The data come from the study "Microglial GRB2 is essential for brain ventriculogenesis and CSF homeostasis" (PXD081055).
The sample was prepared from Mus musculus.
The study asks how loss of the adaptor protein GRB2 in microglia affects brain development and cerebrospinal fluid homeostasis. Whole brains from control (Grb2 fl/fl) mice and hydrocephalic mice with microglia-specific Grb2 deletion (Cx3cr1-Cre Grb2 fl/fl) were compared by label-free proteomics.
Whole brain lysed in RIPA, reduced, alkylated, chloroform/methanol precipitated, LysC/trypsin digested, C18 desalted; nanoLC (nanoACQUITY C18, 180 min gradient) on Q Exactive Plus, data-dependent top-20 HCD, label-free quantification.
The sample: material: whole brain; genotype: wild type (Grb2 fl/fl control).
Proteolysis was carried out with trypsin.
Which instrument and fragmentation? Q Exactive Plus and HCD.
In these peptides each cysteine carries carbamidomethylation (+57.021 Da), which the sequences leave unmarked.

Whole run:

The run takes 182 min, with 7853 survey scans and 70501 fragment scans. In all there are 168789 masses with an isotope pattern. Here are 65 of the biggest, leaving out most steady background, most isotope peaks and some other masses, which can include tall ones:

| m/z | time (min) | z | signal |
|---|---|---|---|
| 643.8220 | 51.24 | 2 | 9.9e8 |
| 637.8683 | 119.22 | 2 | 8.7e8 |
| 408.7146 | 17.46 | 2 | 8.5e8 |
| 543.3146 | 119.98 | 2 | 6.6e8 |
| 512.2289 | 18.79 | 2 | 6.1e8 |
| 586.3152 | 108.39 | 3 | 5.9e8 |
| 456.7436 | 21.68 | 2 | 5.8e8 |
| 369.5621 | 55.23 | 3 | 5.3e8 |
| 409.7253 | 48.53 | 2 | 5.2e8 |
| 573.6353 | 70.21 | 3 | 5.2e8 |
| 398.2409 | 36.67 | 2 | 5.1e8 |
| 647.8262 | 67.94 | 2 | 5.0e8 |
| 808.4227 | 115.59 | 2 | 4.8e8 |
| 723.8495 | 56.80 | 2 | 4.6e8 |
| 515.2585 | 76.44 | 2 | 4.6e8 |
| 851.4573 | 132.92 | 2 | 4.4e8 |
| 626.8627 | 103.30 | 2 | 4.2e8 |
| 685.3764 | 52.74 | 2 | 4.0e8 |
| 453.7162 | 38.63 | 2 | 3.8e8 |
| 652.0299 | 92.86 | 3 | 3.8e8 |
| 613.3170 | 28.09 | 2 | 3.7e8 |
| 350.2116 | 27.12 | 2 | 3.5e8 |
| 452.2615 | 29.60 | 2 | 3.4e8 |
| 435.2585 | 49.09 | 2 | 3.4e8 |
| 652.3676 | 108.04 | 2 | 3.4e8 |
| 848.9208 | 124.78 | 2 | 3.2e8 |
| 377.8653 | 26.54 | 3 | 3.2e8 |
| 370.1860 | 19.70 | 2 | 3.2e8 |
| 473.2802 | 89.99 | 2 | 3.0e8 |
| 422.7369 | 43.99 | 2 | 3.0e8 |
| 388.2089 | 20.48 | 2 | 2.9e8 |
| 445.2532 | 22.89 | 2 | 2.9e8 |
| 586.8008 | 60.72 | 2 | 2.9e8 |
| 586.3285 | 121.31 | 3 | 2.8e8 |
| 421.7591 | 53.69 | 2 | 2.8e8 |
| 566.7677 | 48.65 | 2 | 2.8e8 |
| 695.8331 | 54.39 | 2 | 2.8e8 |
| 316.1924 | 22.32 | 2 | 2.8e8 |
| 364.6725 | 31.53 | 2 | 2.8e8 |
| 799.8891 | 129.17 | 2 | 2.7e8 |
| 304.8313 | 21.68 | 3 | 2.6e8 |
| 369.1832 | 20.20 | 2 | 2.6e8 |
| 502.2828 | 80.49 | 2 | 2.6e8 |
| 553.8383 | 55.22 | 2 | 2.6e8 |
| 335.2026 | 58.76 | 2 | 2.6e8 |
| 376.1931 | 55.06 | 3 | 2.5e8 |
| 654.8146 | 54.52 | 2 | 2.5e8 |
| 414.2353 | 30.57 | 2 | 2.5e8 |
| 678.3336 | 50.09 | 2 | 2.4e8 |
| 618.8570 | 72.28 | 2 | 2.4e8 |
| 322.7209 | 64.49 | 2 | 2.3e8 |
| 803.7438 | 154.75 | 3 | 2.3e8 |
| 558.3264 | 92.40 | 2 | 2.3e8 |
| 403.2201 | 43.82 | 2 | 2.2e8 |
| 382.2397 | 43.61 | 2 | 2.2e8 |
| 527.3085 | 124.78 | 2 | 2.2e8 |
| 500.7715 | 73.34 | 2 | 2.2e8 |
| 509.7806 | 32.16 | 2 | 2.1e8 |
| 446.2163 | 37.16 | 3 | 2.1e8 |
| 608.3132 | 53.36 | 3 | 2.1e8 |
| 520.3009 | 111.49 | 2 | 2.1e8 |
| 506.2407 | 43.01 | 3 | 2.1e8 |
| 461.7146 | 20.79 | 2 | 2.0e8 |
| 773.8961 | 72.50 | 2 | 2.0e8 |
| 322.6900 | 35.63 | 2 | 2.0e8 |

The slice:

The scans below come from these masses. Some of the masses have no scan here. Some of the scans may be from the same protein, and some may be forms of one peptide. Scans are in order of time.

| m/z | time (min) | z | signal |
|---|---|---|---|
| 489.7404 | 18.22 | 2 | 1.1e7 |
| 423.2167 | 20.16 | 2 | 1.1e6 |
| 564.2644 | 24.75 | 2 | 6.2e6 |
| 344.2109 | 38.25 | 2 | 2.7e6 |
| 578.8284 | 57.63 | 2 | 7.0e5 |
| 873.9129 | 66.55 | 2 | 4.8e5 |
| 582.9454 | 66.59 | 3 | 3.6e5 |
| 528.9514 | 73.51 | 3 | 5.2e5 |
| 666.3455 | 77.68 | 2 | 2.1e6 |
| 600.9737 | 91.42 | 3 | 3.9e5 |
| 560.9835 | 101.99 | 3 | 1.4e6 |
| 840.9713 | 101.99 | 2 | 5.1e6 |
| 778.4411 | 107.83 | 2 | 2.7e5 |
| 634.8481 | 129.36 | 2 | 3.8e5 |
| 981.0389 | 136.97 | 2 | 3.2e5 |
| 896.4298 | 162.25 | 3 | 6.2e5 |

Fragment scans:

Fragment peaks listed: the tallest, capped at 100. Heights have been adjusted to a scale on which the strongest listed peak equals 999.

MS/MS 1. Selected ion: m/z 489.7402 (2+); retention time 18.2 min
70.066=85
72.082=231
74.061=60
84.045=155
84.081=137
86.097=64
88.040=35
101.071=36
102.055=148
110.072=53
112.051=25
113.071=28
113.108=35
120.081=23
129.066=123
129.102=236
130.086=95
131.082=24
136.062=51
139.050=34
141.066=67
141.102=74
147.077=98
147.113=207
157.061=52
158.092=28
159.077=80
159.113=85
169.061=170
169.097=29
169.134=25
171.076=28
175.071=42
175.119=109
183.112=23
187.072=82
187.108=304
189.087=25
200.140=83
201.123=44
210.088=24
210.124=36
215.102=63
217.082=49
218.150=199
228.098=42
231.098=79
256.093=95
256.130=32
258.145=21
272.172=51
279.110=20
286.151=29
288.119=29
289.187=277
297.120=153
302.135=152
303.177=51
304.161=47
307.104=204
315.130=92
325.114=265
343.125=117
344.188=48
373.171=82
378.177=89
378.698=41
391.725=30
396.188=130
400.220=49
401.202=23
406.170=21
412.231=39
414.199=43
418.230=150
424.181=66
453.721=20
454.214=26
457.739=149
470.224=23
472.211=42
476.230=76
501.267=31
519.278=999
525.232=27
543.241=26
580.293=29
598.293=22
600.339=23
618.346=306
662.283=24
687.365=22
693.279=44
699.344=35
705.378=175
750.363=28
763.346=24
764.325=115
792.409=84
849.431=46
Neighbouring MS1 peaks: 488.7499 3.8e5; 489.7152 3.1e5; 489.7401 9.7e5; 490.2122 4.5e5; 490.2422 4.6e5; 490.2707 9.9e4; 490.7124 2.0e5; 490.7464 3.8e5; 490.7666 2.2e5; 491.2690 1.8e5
Call: EGSSVTEAAK
P(correct): 99%
Lower-ranked matches: none in contention
Source protein: Band 4.1-like protein 3 (Epb41l3, Q9WV92)
Interpreted peaks: y1 (147.113) | y2 (218.150) | y3 (289.187) | y4 (418.230) | y5 (519.278) | y6 (618.346) | y7 (705.378) | y8 (792.409) | y9 (849.431) | b2 (187.072) | y1-18 (129.102) | y1-17 (130.086) | y2-18 (200.140) | y2-17 (201.123) | y4-18 (400.220) | y4-17 (401.202) | y5-18 (501.267) | y6-18 (600.339) | y7-18 (687.365) | y7-18(2+) (344.188) | b2-18 (169.061) | b3-18 (256.093) | b4-18 (343.125) | b6-18 (543.241) | a1 (102.055) | a2 (159.077) | internal SS-28 (147.077) | internal SS-18 (157.061) | internal SV-28 (159.113) | internal SV-18 (169.097) | internal SS (175.071) | internal SV (187.108) | internal TE (231.098) | internal TEA (302.135) | internal TEAA (373.171) | immonium V (72.082) | immonium T (74.061) | immonium E-18 (84.045) | immonium K-17 (84.081)

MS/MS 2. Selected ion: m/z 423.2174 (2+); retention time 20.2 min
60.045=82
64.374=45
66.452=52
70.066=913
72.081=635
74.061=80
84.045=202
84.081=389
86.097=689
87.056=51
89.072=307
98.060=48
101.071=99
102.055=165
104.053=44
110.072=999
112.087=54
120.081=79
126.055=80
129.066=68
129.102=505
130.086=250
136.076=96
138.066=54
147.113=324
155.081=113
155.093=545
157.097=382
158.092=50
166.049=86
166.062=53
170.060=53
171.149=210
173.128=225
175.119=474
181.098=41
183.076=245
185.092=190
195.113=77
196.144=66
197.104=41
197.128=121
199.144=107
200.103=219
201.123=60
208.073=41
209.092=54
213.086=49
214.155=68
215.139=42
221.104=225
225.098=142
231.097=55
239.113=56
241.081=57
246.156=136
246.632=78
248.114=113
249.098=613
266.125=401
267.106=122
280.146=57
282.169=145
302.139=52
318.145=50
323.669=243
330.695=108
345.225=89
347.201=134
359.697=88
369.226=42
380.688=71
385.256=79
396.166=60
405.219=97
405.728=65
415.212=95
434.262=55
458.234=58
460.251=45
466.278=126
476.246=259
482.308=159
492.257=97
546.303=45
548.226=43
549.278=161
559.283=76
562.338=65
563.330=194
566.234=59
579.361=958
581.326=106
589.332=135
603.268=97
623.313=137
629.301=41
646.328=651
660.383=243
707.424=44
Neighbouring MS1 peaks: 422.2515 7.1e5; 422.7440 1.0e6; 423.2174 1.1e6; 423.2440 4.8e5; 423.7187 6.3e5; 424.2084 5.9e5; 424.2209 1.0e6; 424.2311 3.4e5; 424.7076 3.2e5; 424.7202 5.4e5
Call: AQPGPGYR
P(correct): 95%
Lower-ranked matches: none in contention
Source protein: TFG protein (Tfg, Q9Z1A1)
Interpreted peaks: y1 (175.119) | y4 (492.257) | y4(2+) (246.632) | y5 (549.278) | y6 (646.328) | y6(2+) (323.669) | b2 (200.103) | y1-17 (158.092) | y6-17 (629.301) | b2-17 (183.076) | immonium P (70.066) | immonium Q-17 (84.045) | immonium Q (101.071) | immonium R-17 (112.087) | immonium Y (136.076)

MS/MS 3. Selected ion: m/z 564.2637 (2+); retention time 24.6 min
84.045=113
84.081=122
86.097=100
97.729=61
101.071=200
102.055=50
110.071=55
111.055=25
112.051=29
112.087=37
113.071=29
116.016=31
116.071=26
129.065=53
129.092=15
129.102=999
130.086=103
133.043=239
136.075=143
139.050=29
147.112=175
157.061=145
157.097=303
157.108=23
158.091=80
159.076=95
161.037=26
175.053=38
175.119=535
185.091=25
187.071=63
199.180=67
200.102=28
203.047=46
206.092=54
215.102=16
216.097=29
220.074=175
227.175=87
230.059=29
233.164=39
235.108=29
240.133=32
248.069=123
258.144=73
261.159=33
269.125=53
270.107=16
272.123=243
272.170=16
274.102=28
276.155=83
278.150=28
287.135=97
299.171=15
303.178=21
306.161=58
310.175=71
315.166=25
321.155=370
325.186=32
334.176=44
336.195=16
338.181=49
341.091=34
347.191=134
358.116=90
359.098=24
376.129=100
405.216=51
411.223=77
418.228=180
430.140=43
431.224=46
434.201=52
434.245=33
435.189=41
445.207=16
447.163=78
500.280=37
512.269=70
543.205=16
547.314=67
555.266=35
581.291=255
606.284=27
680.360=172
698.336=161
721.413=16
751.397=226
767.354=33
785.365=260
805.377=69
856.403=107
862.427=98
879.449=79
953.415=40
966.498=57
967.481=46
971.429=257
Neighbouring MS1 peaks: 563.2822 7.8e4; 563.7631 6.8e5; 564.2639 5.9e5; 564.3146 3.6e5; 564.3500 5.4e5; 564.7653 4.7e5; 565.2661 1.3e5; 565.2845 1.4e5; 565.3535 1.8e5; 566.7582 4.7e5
Call: GVDASGETTYK
P(correct): 99%
Lower-ranked matches: none in contention
Source protein: Phosphatidylinositol 4-phosphate 5-kinase type-1 gamma (Pip5k1c, O70161)
Interpreted peaks: y1 (147.112) | y2 (310.175) | y3 (411.223) | y4 (512.269) | y6 (698.336) | y7 (785.365) | y8 (856.403) | y9 (971.429) | b2 (157.097) | b3 (272.123) | y1-17 (130.086) | y7-18 (767.354) | y9-18 (953.415) | a2 (129.102) | internal ASG (216.097) | internal DAS (274.102) | immonium E-18 (84.045) | immonium K-17 (84.081) | immonium E (102.055) | immonium Y (136.075)
Likely co-fragmented peptide: CSQAVYAAEK/2 at m/z 563.76, with b2 (248.069) | y2 (276.155) | y3 (347.191) | b3 (376.129) | y4 (418.228) | b4 (447.163) | y5 (581.291) | y6 (680.360) | y7 (751.397) | y8 (879.449)

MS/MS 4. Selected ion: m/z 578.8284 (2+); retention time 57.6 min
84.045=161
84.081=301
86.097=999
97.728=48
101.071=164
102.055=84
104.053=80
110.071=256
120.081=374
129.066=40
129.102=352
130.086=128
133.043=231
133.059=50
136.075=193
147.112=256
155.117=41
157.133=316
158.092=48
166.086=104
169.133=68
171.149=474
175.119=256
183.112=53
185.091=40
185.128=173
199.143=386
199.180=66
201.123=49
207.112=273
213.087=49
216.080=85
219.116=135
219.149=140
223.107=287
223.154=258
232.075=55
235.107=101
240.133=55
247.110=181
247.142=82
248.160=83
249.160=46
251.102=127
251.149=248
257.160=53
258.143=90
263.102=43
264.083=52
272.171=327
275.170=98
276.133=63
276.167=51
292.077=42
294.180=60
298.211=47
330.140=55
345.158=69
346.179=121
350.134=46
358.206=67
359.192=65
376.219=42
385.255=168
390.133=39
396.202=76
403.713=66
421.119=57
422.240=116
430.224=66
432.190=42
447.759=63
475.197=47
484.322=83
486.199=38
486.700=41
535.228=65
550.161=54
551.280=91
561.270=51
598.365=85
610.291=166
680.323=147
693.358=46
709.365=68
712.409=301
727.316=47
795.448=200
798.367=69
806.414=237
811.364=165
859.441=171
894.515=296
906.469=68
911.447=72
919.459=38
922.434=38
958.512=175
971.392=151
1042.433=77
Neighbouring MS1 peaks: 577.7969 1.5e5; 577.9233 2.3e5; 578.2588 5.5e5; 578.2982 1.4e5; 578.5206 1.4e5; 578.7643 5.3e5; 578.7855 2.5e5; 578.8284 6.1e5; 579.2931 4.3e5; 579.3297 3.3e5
Call: VVVM[Oxidation]NNVLPR
P(correct): 99%
Lower-ranked matches: none in contention
Source protein: Phosphatidylinositol 4-phosphate 5-kinase type-1 gamma (Pip5k1c, O70161)
Interpreted peaks: y1 (175.119) | y2 (272.171) | y3 (385.255) | y4 (484.322) | y5 (598.365) | y6 (712.409) | y7 (859.441) | y7(2+) (430.224) | y8 (958.512) | b2 (199.143) | b3 (298.211) | y1-17 (158.092) | y7-64 (795.448) | y8-64 (894.515) | a2 (171.149) | internal VVM[Oxidation] (346.179) | internal VM[Oxidation]NN (475.197) | immonium L/I (86.097) | immonium M (104.053)
Likely co-fragmented peptide: LACMEEFQK/2 at m/z 578.26, with y1 (147.112) | b2 (185.128) | y2 (275.170) | b3 (345.158) | y3 (422.240) | y4 (551.280) | y5 (680.323) | y6 (811.364) | y7 (971.392) | y8 (1042.433)

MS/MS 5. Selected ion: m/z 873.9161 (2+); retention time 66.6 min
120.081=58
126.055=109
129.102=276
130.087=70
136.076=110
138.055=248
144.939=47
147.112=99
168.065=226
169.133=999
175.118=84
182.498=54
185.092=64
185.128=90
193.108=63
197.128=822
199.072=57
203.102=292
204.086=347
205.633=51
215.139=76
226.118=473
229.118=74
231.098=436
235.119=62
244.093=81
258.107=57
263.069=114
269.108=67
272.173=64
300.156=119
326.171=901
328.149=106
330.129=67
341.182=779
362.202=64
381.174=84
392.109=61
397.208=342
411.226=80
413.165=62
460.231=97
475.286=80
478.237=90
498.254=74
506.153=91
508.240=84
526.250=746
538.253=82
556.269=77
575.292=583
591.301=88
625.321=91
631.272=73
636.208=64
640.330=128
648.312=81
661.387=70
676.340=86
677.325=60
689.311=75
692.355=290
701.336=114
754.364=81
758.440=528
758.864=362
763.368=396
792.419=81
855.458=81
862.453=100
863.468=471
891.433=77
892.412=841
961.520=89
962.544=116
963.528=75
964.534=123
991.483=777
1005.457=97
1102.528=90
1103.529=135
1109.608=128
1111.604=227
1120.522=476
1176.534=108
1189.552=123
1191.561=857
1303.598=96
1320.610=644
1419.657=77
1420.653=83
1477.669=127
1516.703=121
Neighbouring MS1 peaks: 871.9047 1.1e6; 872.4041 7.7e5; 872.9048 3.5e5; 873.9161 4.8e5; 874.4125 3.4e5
Call: TEPVEAEVESTPHPQP
P(correct): 99%
Lower-ranked matches: none in contention
Source protein: Band 4.1-like protein 3 (Epb41l3, Q9WV92)
Interpreted peaks: y3 (341.182) | y4 (478.237) | y5 (575.292) | y6 (676.340) | y7 (763.368) | y8 (892.412) | y9 (991.483) | y10 (1120.522) | y11 (1191.561) | y12 (1320.610) | y13 (1419.657) | y14 (1516.703) | y14(2+) (758.864) | b2 (231.098) | b3 (328.149) | b5 (556.269) | y2-18 (226.118) | y4-18 (460.231) | y10-18 (1102.528) | y12-17 (1303.598) | y13-18(2+) (701.336) | b5-18 (538.253) | a2 (203.102) | a3 (300.156) | internal EPV (326.171) | internal EAE (330.129) | internal PVEA (397.208) | internal PVEAE (526.250) | internal PVEAEV (625.321) | y13 iso1 (1420.653)

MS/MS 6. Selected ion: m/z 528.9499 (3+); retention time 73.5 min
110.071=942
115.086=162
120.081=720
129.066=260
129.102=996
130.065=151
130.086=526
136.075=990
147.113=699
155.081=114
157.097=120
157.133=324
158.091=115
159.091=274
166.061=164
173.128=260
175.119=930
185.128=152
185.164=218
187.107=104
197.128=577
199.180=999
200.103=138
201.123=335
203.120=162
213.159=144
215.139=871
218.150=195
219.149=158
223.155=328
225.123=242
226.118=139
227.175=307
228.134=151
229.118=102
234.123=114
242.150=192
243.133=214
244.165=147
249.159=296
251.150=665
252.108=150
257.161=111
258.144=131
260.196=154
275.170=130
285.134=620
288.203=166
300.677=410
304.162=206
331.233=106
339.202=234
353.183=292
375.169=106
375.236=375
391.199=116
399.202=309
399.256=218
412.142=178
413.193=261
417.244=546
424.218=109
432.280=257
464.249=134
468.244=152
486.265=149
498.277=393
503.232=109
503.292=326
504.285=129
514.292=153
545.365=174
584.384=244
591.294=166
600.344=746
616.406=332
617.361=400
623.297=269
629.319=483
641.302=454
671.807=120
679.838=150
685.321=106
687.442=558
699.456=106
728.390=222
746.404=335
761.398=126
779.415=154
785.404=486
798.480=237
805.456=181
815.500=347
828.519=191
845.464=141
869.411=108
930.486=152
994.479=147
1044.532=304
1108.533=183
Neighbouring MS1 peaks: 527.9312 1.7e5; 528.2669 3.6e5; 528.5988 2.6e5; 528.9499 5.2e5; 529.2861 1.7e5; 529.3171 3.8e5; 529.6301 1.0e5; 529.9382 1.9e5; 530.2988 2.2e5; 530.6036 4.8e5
Call: IILHNTM[Oxidation]ESLLER
P(correct): 99%
Lower-ranked matches: none in contention
Source protein: Synaptobrevin homolog YKT6 (Ykt6, Q9CQW1)
Interpreted peaks: y1 (175.119) | y2 (304.162) | y3 (417.244) | y5 (617.361) | y6 (746.404) | y8 (994.479) | y9 (1108.533) | y10(2+) (623.297) | y11(2+) (679.838) | b2 (227.175) | y1-17 (158.091) | y6-18 (728.390) | y8-64 (930.486) | y9-64 (1044.532) | y10-64(2+) (591.294) | a2 (199.180) | immonium H (110.071)
Likely co-fragmented peptide: EIQAALTLAK/2 at m/z 529.32, with y1 (147.113) | y2 (218.150) | b2 (243.133) | y3 (331.233) | y4 (432.280) | y5 (545.365) | y6 (616.406) | y7 (687.442) | y8 (815.500)

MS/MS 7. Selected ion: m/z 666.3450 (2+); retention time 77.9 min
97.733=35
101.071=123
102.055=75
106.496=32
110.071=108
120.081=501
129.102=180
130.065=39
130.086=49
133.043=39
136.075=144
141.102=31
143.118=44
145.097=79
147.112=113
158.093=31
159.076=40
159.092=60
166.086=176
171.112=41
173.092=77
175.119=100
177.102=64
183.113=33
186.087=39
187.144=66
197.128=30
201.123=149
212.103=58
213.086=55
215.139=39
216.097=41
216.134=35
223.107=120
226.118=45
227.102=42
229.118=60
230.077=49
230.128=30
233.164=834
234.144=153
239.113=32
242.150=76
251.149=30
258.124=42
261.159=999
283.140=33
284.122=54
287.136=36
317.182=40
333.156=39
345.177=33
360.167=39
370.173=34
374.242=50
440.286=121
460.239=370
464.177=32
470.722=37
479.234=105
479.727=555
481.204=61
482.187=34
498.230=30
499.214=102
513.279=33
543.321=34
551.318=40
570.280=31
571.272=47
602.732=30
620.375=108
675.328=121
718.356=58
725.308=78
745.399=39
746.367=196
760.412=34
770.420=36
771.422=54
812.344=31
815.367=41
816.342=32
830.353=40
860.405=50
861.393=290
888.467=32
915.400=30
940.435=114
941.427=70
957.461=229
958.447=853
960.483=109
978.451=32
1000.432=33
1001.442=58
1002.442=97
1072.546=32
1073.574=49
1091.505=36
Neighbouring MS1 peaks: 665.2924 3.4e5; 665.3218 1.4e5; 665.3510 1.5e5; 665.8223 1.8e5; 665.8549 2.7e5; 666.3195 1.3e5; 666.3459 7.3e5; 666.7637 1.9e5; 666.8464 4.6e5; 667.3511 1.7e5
Call: none found

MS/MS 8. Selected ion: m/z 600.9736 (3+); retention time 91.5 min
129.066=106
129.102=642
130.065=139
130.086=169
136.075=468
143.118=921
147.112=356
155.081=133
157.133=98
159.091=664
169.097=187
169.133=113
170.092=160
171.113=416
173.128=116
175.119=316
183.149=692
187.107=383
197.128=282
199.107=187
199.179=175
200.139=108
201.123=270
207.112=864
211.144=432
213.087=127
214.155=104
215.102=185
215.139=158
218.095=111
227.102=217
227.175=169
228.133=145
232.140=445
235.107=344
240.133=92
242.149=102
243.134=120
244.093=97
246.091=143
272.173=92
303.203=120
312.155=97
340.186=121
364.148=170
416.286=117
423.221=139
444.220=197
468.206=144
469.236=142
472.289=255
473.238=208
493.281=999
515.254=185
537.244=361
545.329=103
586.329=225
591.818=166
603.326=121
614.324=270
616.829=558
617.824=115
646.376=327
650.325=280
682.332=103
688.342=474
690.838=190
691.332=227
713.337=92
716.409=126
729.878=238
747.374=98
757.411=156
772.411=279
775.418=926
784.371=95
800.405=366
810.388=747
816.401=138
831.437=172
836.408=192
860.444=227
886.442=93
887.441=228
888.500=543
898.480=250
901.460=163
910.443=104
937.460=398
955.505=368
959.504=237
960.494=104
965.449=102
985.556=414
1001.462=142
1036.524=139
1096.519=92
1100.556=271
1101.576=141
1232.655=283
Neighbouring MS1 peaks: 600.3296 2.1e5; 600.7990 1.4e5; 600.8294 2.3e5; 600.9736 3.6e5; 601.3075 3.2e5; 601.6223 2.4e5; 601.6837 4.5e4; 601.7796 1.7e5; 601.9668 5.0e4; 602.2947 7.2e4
Call: AVGDPEPVVHWVAPDGR
P(correct): 99%
Lower-ranked matches: none in contention
Source protein: Leucine-rich repeat and fibronectin type III domain-containing protein 1 (Lrfn1, Q2WF71)
Interpreted peaks: y1 (175.119) | y2 (232.140) | y4 (444.220) | y5 (515.254) | y6 (614.324) | y7 (800.405) | y8 (937.460) | y8(2+) (469.236) | y9 (1036.524) | y11 (1232.655) | y11(2+) (616.829) | y13(2+) (729.878) | b2 (171.113) | b3 (228.133) | b8-18 (747.374) | a2 (143.118) | a3 (200.139) | internal PEPV (423.221) | immonium W (159.091)
Likely co-fragmented peptide: VDPLETELGVK/2 at m/z 600.33, with y1 (147.112) | b2 (215.102) | y3 (303.203) | b3 (312.155) | y4 (416.286) | y5 (545.329) | y6 (646.376) | y7 (775.418) | b7 (784.371) | y8 (888.500) | y9 (985.556)

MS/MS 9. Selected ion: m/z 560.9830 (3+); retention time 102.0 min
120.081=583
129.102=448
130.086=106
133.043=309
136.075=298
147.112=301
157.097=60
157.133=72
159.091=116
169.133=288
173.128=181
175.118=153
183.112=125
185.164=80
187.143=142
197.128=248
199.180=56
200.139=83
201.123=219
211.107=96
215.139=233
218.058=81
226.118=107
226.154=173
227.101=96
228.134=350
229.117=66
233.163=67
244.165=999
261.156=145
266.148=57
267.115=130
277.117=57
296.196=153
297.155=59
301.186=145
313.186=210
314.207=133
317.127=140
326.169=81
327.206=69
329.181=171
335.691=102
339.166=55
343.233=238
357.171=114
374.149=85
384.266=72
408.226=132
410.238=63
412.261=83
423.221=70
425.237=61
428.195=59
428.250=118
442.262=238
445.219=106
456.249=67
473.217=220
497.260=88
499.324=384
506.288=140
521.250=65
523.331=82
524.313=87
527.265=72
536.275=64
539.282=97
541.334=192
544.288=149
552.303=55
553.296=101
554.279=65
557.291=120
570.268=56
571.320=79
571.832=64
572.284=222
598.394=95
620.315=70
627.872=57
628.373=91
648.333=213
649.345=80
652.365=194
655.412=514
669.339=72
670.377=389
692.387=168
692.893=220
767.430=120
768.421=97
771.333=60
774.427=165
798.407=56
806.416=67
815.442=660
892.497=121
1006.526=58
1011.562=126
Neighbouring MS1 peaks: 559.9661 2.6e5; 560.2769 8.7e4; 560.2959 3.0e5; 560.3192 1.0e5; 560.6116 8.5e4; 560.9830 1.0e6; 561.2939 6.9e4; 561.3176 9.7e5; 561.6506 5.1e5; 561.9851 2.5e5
Call: ITVQVEPVCGVGVVPK
P(correct): 99%
Lower-ranked matches: none in contention
Source protein: Phosphatidylinositol 4-phosphate 5-kinase type-1 gamma (Pip5k1c, O70161)
Interpreted peaks: y1 (147.112) | y2 (244.165) | y3 (343.233) | y5 (499.324) | y6 (598.394) | y7 (655.412) | y8 (815.442) | y8(2+) (408.226) | y10 (1011.562) | y10(2+) (506.288) | b2 (215.139) | b3 (314.207) | b4 (442.262) | b5 (541.334) | b6 (670.377) | b7 (767.430) | y1-18 (129.102) | y1-17 (130.086) | y2-18 (226.154) | b2-18 (197.128) | b3-18 (296.196) | b4-17 (425.237) | b5-17 (524.313) | b6-18 (652.365) | a2 (187.143) | internal GVGV (313.186) | internal VCG (317.127) | internal VEP (326.169) | internal TVQ (329.181) | internal CGVG (374.149) | internal TVQV (428.250) | internal PVCGVG (570.268) | immonium C(cam) (133.043)

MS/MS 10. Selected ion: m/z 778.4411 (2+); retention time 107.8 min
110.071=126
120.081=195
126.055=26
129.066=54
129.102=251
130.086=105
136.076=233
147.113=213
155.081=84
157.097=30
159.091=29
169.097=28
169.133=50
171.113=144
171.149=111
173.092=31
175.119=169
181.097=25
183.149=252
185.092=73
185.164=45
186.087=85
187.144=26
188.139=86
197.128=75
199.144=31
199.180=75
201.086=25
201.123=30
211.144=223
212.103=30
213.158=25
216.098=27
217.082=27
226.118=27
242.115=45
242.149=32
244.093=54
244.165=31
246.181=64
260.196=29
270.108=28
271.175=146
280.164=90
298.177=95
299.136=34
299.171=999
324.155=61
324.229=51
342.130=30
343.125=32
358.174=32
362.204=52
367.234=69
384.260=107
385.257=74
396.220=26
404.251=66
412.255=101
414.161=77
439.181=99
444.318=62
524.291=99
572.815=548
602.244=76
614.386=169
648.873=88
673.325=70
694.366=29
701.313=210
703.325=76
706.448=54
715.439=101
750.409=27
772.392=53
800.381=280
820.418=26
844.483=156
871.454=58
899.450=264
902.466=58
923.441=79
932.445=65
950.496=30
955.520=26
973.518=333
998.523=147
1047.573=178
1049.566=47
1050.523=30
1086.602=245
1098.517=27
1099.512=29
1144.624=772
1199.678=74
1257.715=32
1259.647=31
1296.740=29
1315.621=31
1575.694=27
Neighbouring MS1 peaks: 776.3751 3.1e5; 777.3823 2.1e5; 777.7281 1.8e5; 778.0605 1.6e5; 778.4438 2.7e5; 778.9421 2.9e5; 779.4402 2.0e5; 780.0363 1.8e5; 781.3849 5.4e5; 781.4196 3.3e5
Call: LGQLPPEDYVVVVK
P(correct): 99%
Lower-ranked matches: none in contention
Source protein: Protein-tyrosine kinase 2-beta (Ptk2b, Q9QVP9)
Interpreted peaks: y1 (147.113) | y2 (246.181) | y4 (444.318) | y6 (706.448) | y9 (1047.573) | y9(2+) (524.291) | y10 (1144.624) | y10(2+) (572.815) | y11 (1257.715) | b2 (171.113) | b3 (299.171) | b4 (412.255) | y1-18 (129.102) | y1-17 (130.086) | a3 (271.175) | a4 (384.260) | internal PPE (324.155) | internal PED (342.130) | internal YVV (362.204) | internal PPED (439.181) | internal PPEDY (602.244) | internal PPEDYV (701.313) | internal PEDYVV (703.325) | immonium Y (136.076)

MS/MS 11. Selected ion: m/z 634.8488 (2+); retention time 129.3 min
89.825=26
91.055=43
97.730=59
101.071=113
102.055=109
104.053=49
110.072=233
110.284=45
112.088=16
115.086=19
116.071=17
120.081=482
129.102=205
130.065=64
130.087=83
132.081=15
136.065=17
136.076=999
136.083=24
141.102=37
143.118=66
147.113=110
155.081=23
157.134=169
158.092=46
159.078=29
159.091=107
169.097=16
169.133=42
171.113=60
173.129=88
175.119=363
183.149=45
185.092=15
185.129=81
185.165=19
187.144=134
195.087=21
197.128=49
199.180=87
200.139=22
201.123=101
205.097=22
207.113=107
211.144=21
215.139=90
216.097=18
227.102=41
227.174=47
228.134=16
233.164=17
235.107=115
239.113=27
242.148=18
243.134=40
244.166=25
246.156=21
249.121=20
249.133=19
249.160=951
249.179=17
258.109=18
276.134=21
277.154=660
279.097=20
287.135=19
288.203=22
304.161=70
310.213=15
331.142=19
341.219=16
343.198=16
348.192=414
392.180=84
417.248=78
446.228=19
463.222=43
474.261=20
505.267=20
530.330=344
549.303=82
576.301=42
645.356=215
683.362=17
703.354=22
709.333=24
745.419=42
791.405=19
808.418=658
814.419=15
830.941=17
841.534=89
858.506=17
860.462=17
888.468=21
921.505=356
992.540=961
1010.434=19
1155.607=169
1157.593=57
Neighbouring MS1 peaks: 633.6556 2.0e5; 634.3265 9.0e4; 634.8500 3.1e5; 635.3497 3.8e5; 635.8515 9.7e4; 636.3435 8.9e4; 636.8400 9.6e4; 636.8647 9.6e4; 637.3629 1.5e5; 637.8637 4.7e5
Call: IYAIYDLIER
P(correct): 99%
Lower-ranked matches: none in contention
Source protein: Arf-GAP with GTPase, ANK repeat and PH domain-containing protein 3 (Agap3, Q8VHH5)
Interpreted peaks: y1 (175.119) | y2 (304.161) | y3 (417.248) | y4 (530.330) | y5 (645.356) | y6 (808.418) | y7 (921.505) | y8 (992.540) | y9 (1155.607) | b2 (277.154) | b3 (348.192) | y1-17 (158.092) | y2-17 (287.135) | a2 (249.160) | internal AI-28 (157.134) | internal AI (185.129) | internal LI-28 (199.180) | internal YA-28 (207.113) | internal IE-28 (215.139) | internal LI (227.174) | internal YA (235.107) | internal IE (243.134) | internal YD (279.097) | internal IYD (392.180) | internal AIYD (463.222) | internal IYDL (505.267) | immonium E (102.055) | immonium R-17 (112.088) | immonium Y (136.076)

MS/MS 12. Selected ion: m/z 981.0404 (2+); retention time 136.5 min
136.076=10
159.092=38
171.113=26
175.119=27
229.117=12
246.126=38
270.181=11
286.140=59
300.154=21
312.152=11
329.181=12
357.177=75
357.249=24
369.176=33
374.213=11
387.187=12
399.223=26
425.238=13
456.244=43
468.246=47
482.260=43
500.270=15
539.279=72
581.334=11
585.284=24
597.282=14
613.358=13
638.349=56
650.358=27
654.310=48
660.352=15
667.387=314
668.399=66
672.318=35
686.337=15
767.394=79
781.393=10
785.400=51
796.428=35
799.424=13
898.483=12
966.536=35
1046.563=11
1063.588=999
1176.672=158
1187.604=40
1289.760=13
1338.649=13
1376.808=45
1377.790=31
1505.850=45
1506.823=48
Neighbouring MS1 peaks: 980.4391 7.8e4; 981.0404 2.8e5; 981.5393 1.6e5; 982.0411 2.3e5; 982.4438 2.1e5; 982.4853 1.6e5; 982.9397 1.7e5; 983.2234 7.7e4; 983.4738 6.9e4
Call: ADVAVESLIPGLEPPVAQR
P(correct): 99%
Lower-ranked matches: none in contention
Source protein: AP2-associated protein kinase 1 (Aak1, Q3UHJ0)
Interpreted peaks: y1 (175.119) | y3 (374.213) | y6 (667.387) | y7 (796.428) | y9 (966.536) | y10 (1063.588) | y11 (1176.672) | y12 (1289.760) | b3 (286.140) | b4 (357.177) | b5 (456.244) | b6 (585.284) | b7 (672.318) | b8 (785.400) | b9 (898.483) | y6-17 (650.358) | y10-17 (1046.563) | b7-18 (654.310) | b8-18 (767.394) | a4 (329.181) | internal VA (171.113) | internal VE (229.117) | internal VAV (270.181) | internal AVE (300.154) | internal AVES (387.187) | internal VAVE (399.223)

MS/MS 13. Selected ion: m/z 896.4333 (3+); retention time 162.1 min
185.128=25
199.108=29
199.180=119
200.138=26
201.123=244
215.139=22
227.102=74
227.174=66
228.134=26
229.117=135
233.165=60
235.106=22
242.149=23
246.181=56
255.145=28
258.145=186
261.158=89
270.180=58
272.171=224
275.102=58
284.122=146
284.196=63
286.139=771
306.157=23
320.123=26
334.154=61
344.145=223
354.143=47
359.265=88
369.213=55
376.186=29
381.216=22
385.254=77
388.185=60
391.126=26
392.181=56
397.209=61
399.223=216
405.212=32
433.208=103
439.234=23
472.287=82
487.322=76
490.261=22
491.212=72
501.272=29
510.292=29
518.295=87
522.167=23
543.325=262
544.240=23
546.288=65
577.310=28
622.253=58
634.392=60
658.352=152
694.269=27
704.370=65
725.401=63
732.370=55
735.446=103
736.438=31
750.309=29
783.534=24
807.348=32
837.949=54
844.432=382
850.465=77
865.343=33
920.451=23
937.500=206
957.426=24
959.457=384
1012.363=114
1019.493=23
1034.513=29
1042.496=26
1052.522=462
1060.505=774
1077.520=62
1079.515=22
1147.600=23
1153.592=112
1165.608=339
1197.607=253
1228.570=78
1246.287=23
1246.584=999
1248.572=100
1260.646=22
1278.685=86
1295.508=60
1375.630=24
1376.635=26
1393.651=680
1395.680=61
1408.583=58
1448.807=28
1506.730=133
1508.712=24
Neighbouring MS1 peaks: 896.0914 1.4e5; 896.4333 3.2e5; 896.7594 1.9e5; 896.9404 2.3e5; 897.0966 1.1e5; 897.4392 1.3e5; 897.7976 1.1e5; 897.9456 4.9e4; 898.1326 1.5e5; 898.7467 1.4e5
Call: DLDFMQDM[Oxidation]PEGLLLDSDTFGALVK isolated at M+1
P(correct): 90%
Lower-ranked matches: none in contention
Source protein: Phosphatidylinositol 4-phosphate 5-kinase type-1 gamma (Pip5k1c, O70161)
Interpreted peaks: y2 (246.181) | y3 (359.265) | y5 (487.322) | y6 (634.392) | y7 (735.446) | y8 (850.465) | y9 (937.500) | y10 (1052.522) | y11 (1165.608) | y12 (1278.685) | y14 (1448.807) | y16(2+) (837.949) | b2 (229.117) | b3 (344.145) | b4 (491.212) | b5 (622.253) | b6 (750.309) | b7 (865.343) | b8 (1012.363) | b11 (1295.508) | b12 (1408.583) | y10-18 (1034.513) | y11-18 (1147.600) | a2 (201.123) | internal GAL (242.149) | internal PEG (284.122) | internal GLL (284.196) | internal LDF (376.186) | internal QDM[Oxidation] (391.126) | internal PEGL (397.209) | internal PEGLL (510.292) | internal MQDM[Oxidation] (522.167)

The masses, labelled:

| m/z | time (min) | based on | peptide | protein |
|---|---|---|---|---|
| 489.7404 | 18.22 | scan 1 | EGSSVTEAAK | Epb41l3 |
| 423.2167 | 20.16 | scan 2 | AQPGPGYR | Tfg |
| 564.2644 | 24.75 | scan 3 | GVDASGETTYK | Pip5k1c |
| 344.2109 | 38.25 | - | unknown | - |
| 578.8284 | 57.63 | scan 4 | VVVM[Oxidation]NNVLPR | Pip5k1c |
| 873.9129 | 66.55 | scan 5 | TEPVEAEVESTPHPQP | Epb41l3 |
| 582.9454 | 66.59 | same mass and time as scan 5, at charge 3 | TEPVEAEVESTPHPQP | Epb41l3 |
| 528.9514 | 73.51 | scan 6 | IILHNTM[Oxidation]ESLLER | Ykt6 |
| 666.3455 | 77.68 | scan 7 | unknown | - |
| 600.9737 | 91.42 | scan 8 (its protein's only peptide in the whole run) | AVGDPEPVVHWVAPDGR | Lrfn1 (rests on one peptide) |
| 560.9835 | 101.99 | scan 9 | ITVQVEPVCGVGVVPK | Pip5k1c |
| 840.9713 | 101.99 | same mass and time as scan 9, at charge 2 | ITVQVEPVCGVGVVPK | Pip5k1c |
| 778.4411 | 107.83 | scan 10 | LGQLPPEDYVVVVK | Ptk2b |
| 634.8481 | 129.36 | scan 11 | IYAIYDLIER | Agap3 |
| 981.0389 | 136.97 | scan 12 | ADVAVESLIPGLEPPVAQR | Aak1 |
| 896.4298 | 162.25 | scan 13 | DLDFMQDM[Oxidation]PEGLLLDSDTFGALVK isolated at M+1 | Pip5k1c |

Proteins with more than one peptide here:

- Scans 1 and 5: 2 peptides of Band 4.1-like protein 3 (Epb41l3, Q9WV92). These scans cover residues 669-684 and 737-746 of its 929 residues.
- Scans 3, 4, 9 and 13: 4 peptides of Phosphatidylinositol 4-phosphate 5-kinase type-1 gamma (Pip5k1c, O70161). These scans cover residues 62-72, 235-244, 277-300 and 573-588 of its 661 residues.